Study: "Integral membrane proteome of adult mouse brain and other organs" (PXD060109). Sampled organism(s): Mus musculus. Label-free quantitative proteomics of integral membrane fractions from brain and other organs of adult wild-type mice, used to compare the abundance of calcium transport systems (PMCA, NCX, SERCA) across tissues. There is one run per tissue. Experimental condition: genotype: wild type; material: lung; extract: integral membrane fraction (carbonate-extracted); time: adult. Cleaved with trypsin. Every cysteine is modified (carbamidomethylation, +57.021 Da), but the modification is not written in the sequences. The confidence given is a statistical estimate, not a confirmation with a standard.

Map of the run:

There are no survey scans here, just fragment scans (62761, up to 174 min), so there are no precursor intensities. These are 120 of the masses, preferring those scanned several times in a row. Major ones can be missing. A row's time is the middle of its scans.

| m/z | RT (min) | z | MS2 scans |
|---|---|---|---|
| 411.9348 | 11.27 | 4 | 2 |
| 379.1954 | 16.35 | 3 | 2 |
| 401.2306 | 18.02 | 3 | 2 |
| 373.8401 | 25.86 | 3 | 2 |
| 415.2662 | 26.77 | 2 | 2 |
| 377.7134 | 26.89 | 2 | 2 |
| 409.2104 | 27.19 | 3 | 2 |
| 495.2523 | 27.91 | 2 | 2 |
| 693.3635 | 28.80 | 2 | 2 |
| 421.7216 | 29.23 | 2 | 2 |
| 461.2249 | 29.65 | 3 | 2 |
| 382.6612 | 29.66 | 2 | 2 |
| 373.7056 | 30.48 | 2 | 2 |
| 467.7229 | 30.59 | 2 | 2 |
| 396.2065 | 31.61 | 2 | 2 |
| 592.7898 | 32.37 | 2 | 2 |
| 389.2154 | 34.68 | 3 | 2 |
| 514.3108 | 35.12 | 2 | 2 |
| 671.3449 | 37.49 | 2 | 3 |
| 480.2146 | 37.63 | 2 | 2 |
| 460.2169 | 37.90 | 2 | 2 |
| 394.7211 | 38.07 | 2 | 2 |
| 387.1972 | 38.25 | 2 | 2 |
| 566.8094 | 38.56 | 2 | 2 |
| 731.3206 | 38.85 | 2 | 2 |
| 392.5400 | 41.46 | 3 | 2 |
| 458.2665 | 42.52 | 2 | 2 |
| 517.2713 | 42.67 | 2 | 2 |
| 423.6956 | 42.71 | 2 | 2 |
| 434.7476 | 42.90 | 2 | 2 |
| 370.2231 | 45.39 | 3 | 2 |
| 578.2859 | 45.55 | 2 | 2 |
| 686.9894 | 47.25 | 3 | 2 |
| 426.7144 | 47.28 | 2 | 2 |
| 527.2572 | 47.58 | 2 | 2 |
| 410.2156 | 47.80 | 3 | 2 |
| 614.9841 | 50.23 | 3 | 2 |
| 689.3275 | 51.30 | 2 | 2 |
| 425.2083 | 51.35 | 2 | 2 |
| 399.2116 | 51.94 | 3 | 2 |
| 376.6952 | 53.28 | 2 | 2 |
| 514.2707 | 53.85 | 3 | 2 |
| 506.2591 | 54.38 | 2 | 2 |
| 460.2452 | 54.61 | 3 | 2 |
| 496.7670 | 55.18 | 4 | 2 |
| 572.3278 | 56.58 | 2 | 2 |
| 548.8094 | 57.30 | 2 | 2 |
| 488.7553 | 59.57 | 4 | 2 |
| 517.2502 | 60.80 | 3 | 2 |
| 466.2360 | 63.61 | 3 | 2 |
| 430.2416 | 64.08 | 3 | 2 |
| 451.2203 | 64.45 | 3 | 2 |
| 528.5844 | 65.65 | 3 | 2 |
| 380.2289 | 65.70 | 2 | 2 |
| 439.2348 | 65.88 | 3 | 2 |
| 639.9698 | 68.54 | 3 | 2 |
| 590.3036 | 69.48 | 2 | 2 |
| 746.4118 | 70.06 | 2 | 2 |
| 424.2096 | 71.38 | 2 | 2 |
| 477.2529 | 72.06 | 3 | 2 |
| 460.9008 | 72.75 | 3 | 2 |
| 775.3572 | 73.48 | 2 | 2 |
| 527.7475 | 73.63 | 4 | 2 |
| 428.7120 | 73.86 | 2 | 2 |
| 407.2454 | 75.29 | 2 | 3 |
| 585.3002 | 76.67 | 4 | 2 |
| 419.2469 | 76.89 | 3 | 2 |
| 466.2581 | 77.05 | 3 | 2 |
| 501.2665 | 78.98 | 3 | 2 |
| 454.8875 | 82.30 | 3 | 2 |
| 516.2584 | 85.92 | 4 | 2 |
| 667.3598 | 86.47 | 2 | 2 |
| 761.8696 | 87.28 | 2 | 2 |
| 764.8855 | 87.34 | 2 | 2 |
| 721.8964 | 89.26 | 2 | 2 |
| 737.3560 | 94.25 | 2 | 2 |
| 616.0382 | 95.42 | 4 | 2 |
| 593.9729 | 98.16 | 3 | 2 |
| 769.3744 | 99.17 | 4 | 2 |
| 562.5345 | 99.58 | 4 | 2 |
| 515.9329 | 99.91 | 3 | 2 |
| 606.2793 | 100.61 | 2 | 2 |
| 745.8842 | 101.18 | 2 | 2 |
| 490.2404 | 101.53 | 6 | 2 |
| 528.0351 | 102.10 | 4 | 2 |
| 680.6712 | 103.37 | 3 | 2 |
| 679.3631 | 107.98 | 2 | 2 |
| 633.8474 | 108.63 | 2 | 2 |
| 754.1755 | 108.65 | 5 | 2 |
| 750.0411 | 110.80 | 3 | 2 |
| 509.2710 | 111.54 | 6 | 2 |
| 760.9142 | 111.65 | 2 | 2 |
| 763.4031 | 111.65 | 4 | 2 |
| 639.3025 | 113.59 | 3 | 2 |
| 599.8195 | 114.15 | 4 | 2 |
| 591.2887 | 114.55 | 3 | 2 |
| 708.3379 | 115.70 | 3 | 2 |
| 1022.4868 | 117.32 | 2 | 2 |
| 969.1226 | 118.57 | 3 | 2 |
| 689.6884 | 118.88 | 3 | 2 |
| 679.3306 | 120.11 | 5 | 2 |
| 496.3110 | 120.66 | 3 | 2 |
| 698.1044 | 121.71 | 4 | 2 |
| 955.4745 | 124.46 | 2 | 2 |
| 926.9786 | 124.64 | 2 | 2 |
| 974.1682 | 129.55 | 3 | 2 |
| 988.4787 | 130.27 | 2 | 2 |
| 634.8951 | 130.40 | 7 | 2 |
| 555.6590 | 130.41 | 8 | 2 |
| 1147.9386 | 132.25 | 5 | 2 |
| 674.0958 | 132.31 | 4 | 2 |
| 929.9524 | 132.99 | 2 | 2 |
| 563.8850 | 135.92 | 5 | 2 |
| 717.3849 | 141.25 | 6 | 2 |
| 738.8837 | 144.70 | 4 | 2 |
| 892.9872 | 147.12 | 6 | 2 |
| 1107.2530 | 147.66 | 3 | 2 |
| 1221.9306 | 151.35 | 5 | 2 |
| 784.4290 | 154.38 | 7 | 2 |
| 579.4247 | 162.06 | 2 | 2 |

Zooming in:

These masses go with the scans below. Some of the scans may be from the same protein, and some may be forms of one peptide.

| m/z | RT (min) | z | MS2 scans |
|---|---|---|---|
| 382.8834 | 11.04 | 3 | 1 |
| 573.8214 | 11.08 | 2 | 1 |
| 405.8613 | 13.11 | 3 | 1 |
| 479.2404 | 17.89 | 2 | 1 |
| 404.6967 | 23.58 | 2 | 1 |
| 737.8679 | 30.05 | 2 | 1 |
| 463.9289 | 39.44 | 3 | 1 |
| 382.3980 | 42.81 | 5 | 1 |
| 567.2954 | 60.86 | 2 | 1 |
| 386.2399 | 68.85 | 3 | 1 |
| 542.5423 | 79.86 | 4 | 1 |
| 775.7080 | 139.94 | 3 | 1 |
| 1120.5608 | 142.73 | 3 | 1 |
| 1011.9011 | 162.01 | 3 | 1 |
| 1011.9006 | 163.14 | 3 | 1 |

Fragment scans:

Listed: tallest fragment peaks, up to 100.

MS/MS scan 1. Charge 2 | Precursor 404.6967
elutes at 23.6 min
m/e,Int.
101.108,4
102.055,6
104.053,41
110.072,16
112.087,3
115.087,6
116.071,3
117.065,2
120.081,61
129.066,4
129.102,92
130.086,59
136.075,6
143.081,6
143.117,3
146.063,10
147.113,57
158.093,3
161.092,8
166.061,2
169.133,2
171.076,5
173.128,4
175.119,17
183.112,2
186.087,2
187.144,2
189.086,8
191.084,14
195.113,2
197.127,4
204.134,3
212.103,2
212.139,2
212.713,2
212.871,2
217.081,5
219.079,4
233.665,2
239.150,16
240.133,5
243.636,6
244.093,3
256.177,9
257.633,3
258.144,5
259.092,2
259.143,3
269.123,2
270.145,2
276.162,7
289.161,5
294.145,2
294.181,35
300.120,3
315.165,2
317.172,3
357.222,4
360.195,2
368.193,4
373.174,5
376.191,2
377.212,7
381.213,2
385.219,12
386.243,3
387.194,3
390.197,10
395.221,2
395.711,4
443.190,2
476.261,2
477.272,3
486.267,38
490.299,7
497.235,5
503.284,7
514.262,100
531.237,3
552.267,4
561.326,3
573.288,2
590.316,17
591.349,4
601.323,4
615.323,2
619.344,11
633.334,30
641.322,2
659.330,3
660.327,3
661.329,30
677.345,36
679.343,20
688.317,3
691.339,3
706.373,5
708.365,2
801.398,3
Best hit: MSSLNEK
Match confidence: 95%
What each peak is:
147.11	y1
390.20	y3
503.28	y4
590.32	y5
677.35	y6
219.08	b2
129.10	y1-H2O
130.09	y1-NH3
258.14	y2-H2O
373.17	y3-NH3
573.29	y5-NH3
659.33	y6-H2O
191.08	a2
315.17	internal SLN
101.11	immonium K
102.06	immonium E
104.05	immonium M

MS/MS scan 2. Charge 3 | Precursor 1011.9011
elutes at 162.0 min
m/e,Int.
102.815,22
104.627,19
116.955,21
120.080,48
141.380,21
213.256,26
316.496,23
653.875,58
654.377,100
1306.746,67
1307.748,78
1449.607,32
Best hit: FLCGFLIPVFIITACYLTIVFKLQR selected as M+1
Match confidence: 55%
What each peak is:
1306.75	y22^2
120.08	immonium F

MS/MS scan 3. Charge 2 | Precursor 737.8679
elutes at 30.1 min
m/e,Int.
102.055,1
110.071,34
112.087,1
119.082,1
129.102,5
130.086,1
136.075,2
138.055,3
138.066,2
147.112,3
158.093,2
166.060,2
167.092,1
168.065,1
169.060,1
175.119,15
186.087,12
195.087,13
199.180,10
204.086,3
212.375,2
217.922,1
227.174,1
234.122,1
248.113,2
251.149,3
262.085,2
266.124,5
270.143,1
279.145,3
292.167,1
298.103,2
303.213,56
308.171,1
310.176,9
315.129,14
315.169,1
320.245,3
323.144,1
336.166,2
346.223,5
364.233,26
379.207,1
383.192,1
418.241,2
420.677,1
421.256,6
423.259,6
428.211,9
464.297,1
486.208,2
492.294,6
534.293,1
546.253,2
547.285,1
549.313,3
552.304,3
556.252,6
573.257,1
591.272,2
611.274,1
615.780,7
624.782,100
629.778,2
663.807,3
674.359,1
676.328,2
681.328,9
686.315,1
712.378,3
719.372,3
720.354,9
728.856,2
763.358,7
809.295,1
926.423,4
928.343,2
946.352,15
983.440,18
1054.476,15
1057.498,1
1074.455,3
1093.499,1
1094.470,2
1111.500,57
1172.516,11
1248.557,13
Best hit: IIHGAGYSEEDKR
Match confidence: 99%
What each peak is:
175.12	y1
303.21	y2
418.24	y3
547.29	y4
676.33	y5
763.36	y6
926.42	y7
983.44	y8
1054.48	y9
1111.50	y10
556.25	y10^2
1248.56	y11
624.78	y11^2
681.33	y12^2
227.17	b2
364.23	b3
421.26	b4
492.29	b5
549.31	b6
712.38	b7
1057.50	b10
1172.52	b11
158.09	y1-NH3
1093.50	y10-H2O
1094.47	y10-NH3
615.78	y11-H2O^2
346.22	b3-H2O
199.18	a2
464.30	a5
728.86	precursor-H2O^2
167.09	internal HG-CO
186.09	internal GAG
195.09	internal HG
251.15	internal IH
266.12	internal HGA
308.17	internal IHG
323.14	internal HGAG
379.21	internal IHGA
102.06	immonium E
110.07	immonium H
112.09	immonium R-NH3
136.08	immonium Y

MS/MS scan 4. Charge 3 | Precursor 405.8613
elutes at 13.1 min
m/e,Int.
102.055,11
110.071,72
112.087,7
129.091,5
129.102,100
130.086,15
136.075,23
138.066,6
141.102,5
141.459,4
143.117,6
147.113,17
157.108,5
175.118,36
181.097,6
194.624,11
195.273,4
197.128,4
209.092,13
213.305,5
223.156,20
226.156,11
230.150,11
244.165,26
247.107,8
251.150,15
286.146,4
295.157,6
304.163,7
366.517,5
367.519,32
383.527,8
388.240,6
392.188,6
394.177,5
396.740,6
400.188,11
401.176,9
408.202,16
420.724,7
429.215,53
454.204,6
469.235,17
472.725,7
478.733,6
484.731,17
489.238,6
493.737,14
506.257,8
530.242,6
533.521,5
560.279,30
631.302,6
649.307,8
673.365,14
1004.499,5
Best hit: DREPEREER
Match confidence: 90%
What each peak is:
175.12	y1
304.16	y2
295.16	y4^2
408.20	y6^2
472.73	y7^2
367.52	y8^3
401.18	b3
392.19	b6^2
157.11	y1-H2O
286.15	y2-H2O
400.19	precursor-NH3^3
102.06	immonium E
112.09	immonium R-NH3

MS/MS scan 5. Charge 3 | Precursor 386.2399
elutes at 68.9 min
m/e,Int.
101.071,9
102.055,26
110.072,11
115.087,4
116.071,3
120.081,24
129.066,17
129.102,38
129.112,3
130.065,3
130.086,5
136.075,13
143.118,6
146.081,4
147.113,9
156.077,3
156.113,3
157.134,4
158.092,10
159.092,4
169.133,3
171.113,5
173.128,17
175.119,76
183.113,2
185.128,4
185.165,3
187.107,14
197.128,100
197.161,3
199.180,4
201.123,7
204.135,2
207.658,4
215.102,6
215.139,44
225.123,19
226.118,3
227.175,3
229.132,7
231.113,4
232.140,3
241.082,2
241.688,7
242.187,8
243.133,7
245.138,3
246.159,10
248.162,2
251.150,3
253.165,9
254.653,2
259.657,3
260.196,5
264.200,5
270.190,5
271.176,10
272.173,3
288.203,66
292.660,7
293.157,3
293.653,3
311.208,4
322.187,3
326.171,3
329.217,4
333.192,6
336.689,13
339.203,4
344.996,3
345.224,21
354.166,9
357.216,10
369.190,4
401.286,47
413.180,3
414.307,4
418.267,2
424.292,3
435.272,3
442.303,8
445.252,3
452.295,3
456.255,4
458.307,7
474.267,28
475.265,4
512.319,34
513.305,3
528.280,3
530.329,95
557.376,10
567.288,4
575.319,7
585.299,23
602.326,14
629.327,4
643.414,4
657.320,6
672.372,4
Best hit: LKSIIQEVAR
Match confidence: 99%
What each peak is:
175.12	y1
246.16	y2
345.22	y3
474.27	y4
602.33	y5
242.19	b2
329.22	b3
442.30	b4
158.09	y1-NH3
229.13	y2-NH3
456.26	y4-H2O
585.30	y5-NH3
292.66	y5-H2O^2
293.16	y5-NH3^2
513.31	y9-H2O^2
311.21	b3-H2O
424.29	b4-H2O
414.31	a4
101.07	immonium Q
102.06	immonium E
129.11	immonium R

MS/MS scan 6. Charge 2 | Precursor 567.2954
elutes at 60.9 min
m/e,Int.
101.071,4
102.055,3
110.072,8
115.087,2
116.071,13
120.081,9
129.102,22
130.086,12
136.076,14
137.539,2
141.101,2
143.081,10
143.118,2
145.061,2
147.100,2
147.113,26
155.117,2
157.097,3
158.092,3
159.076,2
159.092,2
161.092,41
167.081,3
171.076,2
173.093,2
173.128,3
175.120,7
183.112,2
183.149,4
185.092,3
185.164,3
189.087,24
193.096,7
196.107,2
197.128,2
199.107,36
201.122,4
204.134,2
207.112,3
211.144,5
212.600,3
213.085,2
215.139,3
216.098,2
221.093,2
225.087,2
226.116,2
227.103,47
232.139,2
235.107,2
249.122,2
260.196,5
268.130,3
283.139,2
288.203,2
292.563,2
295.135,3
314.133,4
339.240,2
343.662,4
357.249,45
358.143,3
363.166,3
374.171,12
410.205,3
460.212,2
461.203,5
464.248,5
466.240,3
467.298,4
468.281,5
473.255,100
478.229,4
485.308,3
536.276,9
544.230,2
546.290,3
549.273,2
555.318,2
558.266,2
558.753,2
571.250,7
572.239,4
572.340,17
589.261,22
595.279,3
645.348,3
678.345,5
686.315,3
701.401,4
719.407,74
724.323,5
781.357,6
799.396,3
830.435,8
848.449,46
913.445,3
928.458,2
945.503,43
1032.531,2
Best hit: TSPEFSQPLK
Match confidence: 99%
What each peak is:
147.11	y1
260.20	y2
357.25	y3
485.31	y4
572.34	y5
719.41	y6
848.45	y7
945.50	y8
473.26	y8^2
1032.53	y9
189.09	b2
129.10	y1-H2O
130.09	y1-NH3
339.24	y3-H2O
467.30	y4-H2O
468.28	y4-NH3
555.32	y5-NH3
701.40	y6-H2O
830.44	y7-H2O
464.25	y8-H2O^2
171.08	b2-H2O
268.13	b3-H2O
161.09	a2
157.10	internal SP-CO
167.08	internal SP-H2O
183.15	internal PL-CO
185.09	internal SP
199.11	internal PE-CO
207.11	internal FS-CO
211.14	internal PL
216.10	internal SQ
226.12	internal QP
227.10	internal PE
235.11	internal FS
314.13	internal SPE
363.17	internal FSQ
374.17	internal PEF
461.20	internal SPEF
589.26	internal PEFSQ
686.32	internal PEFSQP
101.07	immonium Q
102.06	immonium E
120.08	immonium F

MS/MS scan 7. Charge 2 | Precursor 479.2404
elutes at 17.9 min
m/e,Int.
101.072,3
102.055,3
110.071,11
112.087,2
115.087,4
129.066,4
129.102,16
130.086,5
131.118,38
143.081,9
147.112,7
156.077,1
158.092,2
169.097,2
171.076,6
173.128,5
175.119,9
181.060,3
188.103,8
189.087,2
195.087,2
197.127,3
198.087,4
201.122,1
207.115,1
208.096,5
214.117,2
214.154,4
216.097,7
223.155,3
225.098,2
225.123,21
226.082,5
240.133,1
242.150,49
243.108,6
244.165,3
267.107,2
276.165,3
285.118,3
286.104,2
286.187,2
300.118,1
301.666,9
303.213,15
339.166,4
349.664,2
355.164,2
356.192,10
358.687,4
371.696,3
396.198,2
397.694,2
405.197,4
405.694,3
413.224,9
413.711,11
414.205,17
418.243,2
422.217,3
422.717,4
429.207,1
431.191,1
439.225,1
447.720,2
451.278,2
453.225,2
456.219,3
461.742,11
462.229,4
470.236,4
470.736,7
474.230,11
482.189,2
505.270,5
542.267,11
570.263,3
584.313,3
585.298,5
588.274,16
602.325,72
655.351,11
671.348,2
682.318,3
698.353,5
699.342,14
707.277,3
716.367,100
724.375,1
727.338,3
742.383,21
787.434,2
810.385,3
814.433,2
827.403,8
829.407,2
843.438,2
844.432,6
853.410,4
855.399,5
Best hit: NTSLEHTR
Match confidence: 99%
What each peak is:
175.12	y1
276.17	y2
413.22	y3
542.27	y4
655.35	y5
742.38	y6
371.70	y6^2
843.44	y7
422.22	y7^2
216.10	b2
682.32	b6
158.09	y1-NH3
396.20	y3-NH3
724.38	y6-H2O
413.71	y7-NH3^2
198.09	b2-H2O
285.12	b3-H2O
286.10	b3-NH3
188.10	a2
470.24	precursor-H2O^2
102.06	immonium E
110.07	immonium H
112.09	immonium R-NH3

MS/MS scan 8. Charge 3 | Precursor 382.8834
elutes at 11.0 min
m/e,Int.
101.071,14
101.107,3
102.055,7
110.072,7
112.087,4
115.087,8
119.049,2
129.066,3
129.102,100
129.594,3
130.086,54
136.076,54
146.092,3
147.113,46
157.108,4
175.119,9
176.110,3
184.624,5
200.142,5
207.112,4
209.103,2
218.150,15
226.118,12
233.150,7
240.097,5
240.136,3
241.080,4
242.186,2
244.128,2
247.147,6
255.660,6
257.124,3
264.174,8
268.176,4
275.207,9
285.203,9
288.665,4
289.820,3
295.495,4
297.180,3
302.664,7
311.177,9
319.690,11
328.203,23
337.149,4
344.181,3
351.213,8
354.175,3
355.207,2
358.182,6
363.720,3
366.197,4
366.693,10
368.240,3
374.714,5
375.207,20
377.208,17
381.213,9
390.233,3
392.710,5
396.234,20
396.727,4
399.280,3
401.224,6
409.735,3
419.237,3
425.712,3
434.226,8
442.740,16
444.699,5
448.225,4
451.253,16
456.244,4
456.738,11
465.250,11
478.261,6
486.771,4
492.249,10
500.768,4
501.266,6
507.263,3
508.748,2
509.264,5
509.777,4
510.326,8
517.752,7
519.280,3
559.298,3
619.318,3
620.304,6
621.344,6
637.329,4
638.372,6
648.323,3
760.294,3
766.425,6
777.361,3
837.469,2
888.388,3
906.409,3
Best hit: RKPQQQYAK
Match confidence: 99%
What each peak is:
147.11	y1
218.15	y2
381.21	y3
509.26	y4
637.33	y5
285.20	b2
255.66	b4^2
638.37	b5
319.69	b5^2
766.43	b6
465.25	b7^2
500.77	b8^2
129.10	y1-H2O
130.09	y1-NH3
492.25	y4-NH3
620.30	y5-NH3
268.18	b2-NH3
247.15	b4-NH3^2
621.34	b5-NH3
311.18	b5-NH3^2
374.71	b6-H2O^2
375.21	b6-NH3^2
456.24	b7-H2O^2
456.74	b7-NH3^2
377.21	precursor-NH3^3
226.12	internal PQ
257.12	internal QQ
354.18	internal PQQ
101.07	immonium Q
101.11	immonium K
112.09	immonium R-NH3
136.08	immonium Y
Likely co-fragmented peptide: LKEEEEDKK (3+), giving b2 242.19, y2 275.21, y3 390.23, y4 519.28, y5 648.32, y6 777.36, y7 906.41

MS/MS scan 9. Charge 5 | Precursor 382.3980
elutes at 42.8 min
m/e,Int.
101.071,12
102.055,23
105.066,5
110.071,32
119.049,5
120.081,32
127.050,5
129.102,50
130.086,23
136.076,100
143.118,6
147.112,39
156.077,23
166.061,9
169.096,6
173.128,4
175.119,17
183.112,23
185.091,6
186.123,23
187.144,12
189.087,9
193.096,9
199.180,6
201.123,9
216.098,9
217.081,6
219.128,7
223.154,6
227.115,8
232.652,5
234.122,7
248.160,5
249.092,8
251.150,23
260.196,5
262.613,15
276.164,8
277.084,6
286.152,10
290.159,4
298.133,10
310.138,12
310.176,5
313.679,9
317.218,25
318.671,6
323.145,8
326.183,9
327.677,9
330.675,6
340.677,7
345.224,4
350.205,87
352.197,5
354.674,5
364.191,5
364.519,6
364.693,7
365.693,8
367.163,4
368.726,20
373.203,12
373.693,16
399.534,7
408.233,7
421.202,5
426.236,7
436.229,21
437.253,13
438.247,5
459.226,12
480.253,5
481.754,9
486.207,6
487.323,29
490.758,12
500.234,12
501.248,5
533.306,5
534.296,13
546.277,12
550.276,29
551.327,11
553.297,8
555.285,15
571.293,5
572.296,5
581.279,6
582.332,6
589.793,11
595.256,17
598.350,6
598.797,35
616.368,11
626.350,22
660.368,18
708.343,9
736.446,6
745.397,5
Best hit: IIHGAGYSEEDKRGFTK
Match confidence: 90%
What each peak is:
147.11	y1
248.16	y2
736.45	y6
368.73	y6^2
426.24	y7^2
490.76	y8^2
555.29	y9^2
598.80	y10^2
399.53	y10^3
129.10	y1-H2O
130.09	y1-NH3
481.75	y8-H2O^2
546.28	y9-H2O^2
589.79	y10-H2O^2
199.18	a2
323.15	internal HGAG
102.06	immonium E
110.07	immonium H
120.08	immonium F
136.08	immonium Y

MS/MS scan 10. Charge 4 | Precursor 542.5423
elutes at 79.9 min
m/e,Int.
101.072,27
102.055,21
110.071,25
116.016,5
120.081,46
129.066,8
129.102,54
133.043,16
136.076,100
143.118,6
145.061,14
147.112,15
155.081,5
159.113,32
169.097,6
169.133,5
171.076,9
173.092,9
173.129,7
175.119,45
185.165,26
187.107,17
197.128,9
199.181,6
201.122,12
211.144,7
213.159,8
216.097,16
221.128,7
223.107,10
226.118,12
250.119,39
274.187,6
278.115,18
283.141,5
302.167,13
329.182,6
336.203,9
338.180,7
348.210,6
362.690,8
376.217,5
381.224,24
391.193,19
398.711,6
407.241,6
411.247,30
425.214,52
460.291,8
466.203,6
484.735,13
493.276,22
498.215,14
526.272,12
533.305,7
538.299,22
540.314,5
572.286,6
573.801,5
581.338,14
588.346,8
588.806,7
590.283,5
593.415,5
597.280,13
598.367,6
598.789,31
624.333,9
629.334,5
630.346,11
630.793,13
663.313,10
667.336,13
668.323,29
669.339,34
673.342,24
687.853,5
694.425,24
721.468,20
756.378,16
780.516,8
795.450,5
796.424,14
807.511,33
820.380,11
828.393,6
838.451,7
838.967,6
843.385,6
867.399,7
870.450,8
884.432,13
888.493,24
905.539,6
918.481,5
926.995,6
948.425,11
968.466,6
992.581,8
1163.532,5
Best hit: VSGALIRPLPSQQM(+15.99)FDHVR
Match confidence: 99%
What each peak is:
175.12	y1
274.19	y2
411.25	y3
526.27	y4
673.34	y5
820.38	y6
948.43	y7
1163.53	y9
630.79	y10^2
870.45	y14^2
927.00	y15^2
187.11	b2
756.38	y6-CH4SO
884.43	y7-CH4SO
466.20	y7-NH3^2
598.79	y10-CH4SO^2
838.45	y14-CH4SO^2
918.48	y15-NH3^2
169.10	b2-H2O
226.12	b3-H2O
159.11	a2
216.10	internal SGA
329.18	internal SGAL
101.07	immonium Q
110.07	immonium H
120.08	immonium F
Likely co-fragmented peptide: NYLLSLPHK (2+), giving y1 147.11, b2 278.12, y3 381.22, y5 581.34, y6 694.43, y7 807.51

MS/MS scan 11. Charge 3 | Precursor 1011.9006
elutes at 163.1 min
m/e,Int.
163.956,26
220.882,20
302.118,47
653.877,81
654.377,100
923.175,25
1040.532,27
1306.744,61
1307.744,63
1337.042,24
Best hit: FLCGFLIPVFIITACYLTIVFKLQR selected as M+1
Match confidence: 40%
What each peak is:
1306.74	y22^2
1307.74	b11

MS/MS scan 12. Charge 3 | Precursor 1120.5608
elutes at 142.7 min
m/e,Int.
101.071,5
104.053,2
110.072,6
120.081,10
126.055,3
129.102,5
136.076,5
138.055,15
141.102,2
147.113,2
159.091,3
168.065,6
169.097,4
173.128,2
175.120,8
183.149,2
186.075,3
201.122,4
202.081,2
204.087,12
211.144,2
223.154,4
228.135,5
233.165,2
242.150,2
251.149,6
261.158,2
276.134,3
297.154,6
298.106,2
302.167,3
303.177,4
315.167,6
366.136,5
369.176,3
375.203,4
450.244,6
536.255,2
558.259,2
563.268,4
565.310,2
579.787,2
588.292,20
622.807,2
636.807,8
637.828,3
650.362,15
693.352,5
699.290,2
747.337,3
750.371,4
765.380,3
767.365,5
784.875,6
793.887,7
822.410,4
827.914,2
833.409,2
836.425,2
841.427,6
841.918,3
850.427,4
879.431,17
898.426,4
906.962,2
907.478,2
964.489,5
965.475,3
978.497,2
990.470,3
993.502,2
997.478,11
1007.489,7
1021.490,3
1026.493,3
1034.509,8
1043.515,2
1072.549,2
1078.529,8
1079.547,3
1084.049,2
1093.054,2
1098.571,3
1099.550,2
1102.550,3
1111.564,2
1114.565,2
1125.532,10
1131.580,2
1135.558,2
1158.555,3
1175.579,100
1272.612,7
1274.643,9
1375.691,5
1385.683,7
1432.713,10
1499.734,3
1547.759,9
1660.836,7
Best hit: HIKDASDMVQFINSILDGTVPAQGGDSIFQR
Match confidence: 99%
What each peak is:
175.12	y1
303.18	y2
450.24	y3
650.36	y5
765.38	y6
822.41	y7
879.43	y8
1007.49	y9
1078.53	y10
1175.58	y11
588.29	y11^2
1274.64	y12
637.83	y12^2
1375.69	y13
1432.71	y14
1547.76	y15
1660.84	y16
251.15	b2
565.31	b5
767.37	b7
997.48	b9
1125.53	b10
563.27	b10^2
1272.61	b11
636.81	b11^2
1385.68	b12
693.35	b12^2
1499.73	b13
750.37	b13^2
793.89	b14^2
850.43	b15^2
906.96	b16^2
964.49	b17^2
1043.52	b19^2
1093.05	b20^2
990.47	y9-NH3
1158.56	y11-NH3
579.79	y11-NH3^2
784.88	b14-H2O^2
841.43	b15-H2O^2
841.92	b15-NH3^2
1034.51	b19-H2O^2
1084.05	b20-H2O^2
223.15	a2
1114.57	precursor-H2O^3
141.10	internal PA-CO
169.10	internal PA
173.13	internal SI-CO
201.12	internal SI
202.08	internal NS
228.14	internal VQ
233.17	internal FI-CO
261.16	internal FI
276.13	internal QF
297.15	internal PAQ
315.17	internal KDA
375.20	internal VQF
101.07	immonium Q
104.05	immonium M
110.07	immonium H
120.08	immonium F

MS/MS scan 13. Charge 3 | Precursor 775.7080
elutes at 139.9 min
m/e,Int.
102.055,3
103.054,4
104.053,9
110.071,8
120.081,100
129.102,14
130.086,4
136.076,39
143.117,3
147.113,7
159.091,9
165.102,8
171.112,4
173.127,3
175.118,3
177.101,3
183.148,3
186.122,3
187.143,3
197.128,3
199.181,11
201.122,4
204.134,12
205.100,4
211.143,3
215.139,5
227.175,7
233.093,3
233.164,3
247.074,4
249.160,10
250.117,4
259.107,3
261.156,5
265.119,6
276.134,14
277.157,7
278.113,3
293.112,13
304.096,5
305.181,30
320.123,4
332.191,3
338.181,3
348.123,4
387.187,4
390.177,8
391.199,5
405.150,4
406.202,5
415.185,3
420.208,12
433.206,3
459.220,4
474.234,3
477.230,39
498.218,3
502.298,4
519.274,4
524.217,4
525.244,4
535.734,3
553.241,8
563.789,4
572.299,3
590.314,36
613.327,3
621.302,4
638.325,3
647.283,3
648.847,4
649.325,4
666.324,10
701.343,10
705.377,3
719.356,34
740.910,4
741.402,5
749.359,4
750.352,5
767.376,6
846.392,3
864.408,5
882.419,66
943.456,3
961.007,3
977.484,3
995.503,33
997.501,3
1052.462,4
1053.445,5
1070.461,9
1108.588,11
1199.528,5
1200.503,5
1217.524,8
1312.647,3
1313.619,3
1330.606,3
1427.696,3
Best hit: FQNYLTMDGFLLYELGDTGK
Match confidence: 99%
What each peak is:
147.11	y1
204.13	y2
305.18	y3
420.21	y4
477.23	y5
590.31	y6
719.36	y7
882.42	y8
995.50	y9
1108.59	y10
1427.70	y13
276.13	b2
390.18	b3
553.24	b4
666.32	b5
767.38	b6
1070.46	b9
1217.52	b10
1330.61	b11
129.10	y1-H2O
130.09	y1-NH3
186.12	y2-H2O
459.22	y5-H2O
572.30	y6-H2O
701.34	y7-H2O
864.41	y8-H2O
977.48	y9-H2O
259.11	b2-NH3
749.36	b6-H2O
750.35	b6-NH3
1199.53	b10-H2O
1200.50	b10-NH3
525.24	a4
638.33	a5
143.12	internal LG-CO
171.11	internal LG
187.14	internal LT-CO
197.13	internal LT-H2O
199.18	internal LL-CO
215.14	internal LT
227.18	internal LL
247.07	internal MD
250.12	internal NY-CO
265.12	internal YE-CO
278.11	internal NY
293.11	internal YE
304.10	internal MDG
320.12	internal DGF
348.12	internal TMD
387.19	internal LGDT
391.20	internal NYL
415.19	internal ELGD
433.21	internal DGFL
102.06	immonium E
104.05	immonium M
120.08	immonium F
136.08	immonium Y

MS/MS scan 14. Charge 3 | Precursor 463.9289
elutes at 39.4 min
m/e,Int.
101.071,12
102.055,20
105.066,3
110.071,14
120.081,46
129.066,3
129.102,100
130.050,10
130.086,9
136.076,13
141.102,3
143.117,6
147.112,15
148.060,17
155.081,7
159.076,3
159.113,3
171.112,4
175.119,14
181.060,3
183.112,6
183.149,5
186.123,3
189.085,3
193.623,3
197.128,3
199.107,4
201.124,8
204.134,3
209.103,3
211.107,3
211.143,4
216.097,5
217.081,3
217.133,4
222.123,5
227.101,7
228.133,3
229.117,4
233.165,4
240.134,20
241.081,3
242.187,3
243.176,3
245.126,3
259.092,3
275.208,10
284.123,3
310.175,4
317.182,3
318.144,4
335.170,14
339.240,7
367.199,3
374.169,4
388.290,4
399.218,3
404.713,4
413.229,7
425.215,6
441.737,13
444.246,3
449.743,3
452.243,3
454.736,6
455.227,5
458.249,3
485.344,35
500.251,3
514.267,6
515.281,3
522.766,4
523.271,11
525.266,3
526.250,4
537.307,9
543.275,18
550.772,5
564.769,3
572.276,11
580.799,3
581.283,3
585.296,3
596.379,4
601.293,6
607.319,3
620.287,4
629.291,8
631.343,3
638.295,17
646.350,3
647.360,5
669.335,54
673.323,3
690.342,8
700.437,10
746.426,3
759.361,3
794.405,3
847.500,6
Best hit: KTSPEFSQPLKK
Match confidence: 99%
What each peak is:
147.11	y1
275.21	y2
388.29	y3
485.34	y4
243.18	y4^2
700.44	y6
847.50	y7
537.31	y9^2
631.34	y11^2
317.18	b3
543.28	b5
690.34	b6
129.10	y1-H2O
130.09	y1-NH3
596.38	y5-NH3
199.11	b4-NH3^2
525.27	b5-H2O
526.25	b5-NH3
673.32	b6-NH3
759.36	b7-H2O
515.28	a5
458.25	precursor-NH3^3
339.24	internal PLK
374.17	internal PEF
101.07	immonium Q
102.06	immonium E
120.08	immonium F

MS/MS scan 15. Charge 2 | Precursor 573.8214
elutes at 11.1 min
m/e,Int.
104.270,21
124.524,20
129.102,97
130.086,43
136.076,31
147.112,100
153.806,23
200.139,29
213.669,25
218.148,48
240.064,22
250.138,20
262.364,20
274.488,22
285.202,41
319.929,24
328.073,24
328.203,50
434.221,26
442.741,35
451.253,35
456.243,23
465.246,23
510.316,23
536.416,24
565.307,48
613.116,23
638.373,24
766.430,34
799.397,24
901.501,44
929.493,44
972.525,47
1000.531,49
The same neutral mass as scan 8, in a different charge state and at about the same time. Shared peaks include that scan's b2, b5, b6, b7^2, y1 and y2.
Best hit: RKPQQQYAK
Match confidence: 99%
What each peak is:
147.11	y1
218.15	y2
285.20	b2
510.32	b4
638.37	b5
766.43	b6
929.49	b7
465.25	b7^2
1000.53	b8
129.10	y1-H2O
130.09	y1-NH3
200.14	y2-H2O
456.24	b7-H2O^2
901.50	a7
565.31	precursor-NH3^2
136.08	immonium Y

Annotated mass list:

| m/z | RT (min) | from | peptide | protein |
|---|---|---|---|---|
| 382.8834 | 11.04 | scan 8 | RKPQQQYAK | Tmx1 |
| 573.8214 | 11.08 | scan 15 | RKPQQQYAK | Tmx1 |
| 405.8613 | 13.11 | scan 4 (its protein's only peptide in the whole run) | DREPEREER | Epn3 (rests on one peptide) |
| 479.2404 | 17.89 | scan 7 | NTSLEHTR | Tmx3 |
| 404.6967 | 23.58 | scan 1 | MSSLNEK | Cmklr1 |
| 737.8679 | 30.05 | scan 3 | IIHGAGYSEEDKR | Gna11 |
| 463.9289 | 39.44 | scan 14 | KTSPEFSQPLKK | Tmx1 |
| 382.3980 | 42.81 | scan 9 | IIHGAGYSEEDKRGFTK | Gna11 |
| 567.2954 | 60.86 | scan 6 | TSPEFSQPLK | Tmx1 |
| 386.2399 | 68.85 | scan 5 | LKSIIQEVAR | Tmx3 |
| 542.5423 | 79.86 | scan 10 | VSGALIRPLPSQQM(+15.99)FDHVR | Tmx3 |
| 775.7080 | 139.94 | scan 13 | FQNYLTMDGFLLYELGDTGK | Tmx3 |
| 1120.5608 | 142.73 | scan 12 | HIKDASDMVQFINSILDGTVPAQGGDSIFQR | Tmx3 |
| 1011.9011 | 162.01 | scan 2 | FLCGFLIPVFIITACYLTIVFKLQR selected as M+1 (uncertain) | Cmklr1, if the peptide is right |
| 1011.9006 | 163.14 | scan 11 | FLCGFLIPVFIITACYLTIVFKLQR selected as M+1 (only a guess) | Cmklr1, if the peptide is right |

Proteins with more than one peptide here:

- Scans 3 and 9: 2 peptides of Guanine nucleotide-binding protein subunit alpha-11 (Gna11, P21278). These scans cover residues 61-77 of its 359 residues.
- Scans 5, 7, 10, 12 and 13: 5 peptides of Protein disulfide-isomerase TMX3 (Tmx3, Q8BXZ1). These scans cover residues 132-150, 231-250, 261-278 and 328-358 of its 456 residues.
- Scans 6, 8, 14 and 15: 3 peptides of Thioredoxin-related transmembrane protein 1 (Tmx1, Q8VBT0). These scans cover residues 212-232 of its 278 residues.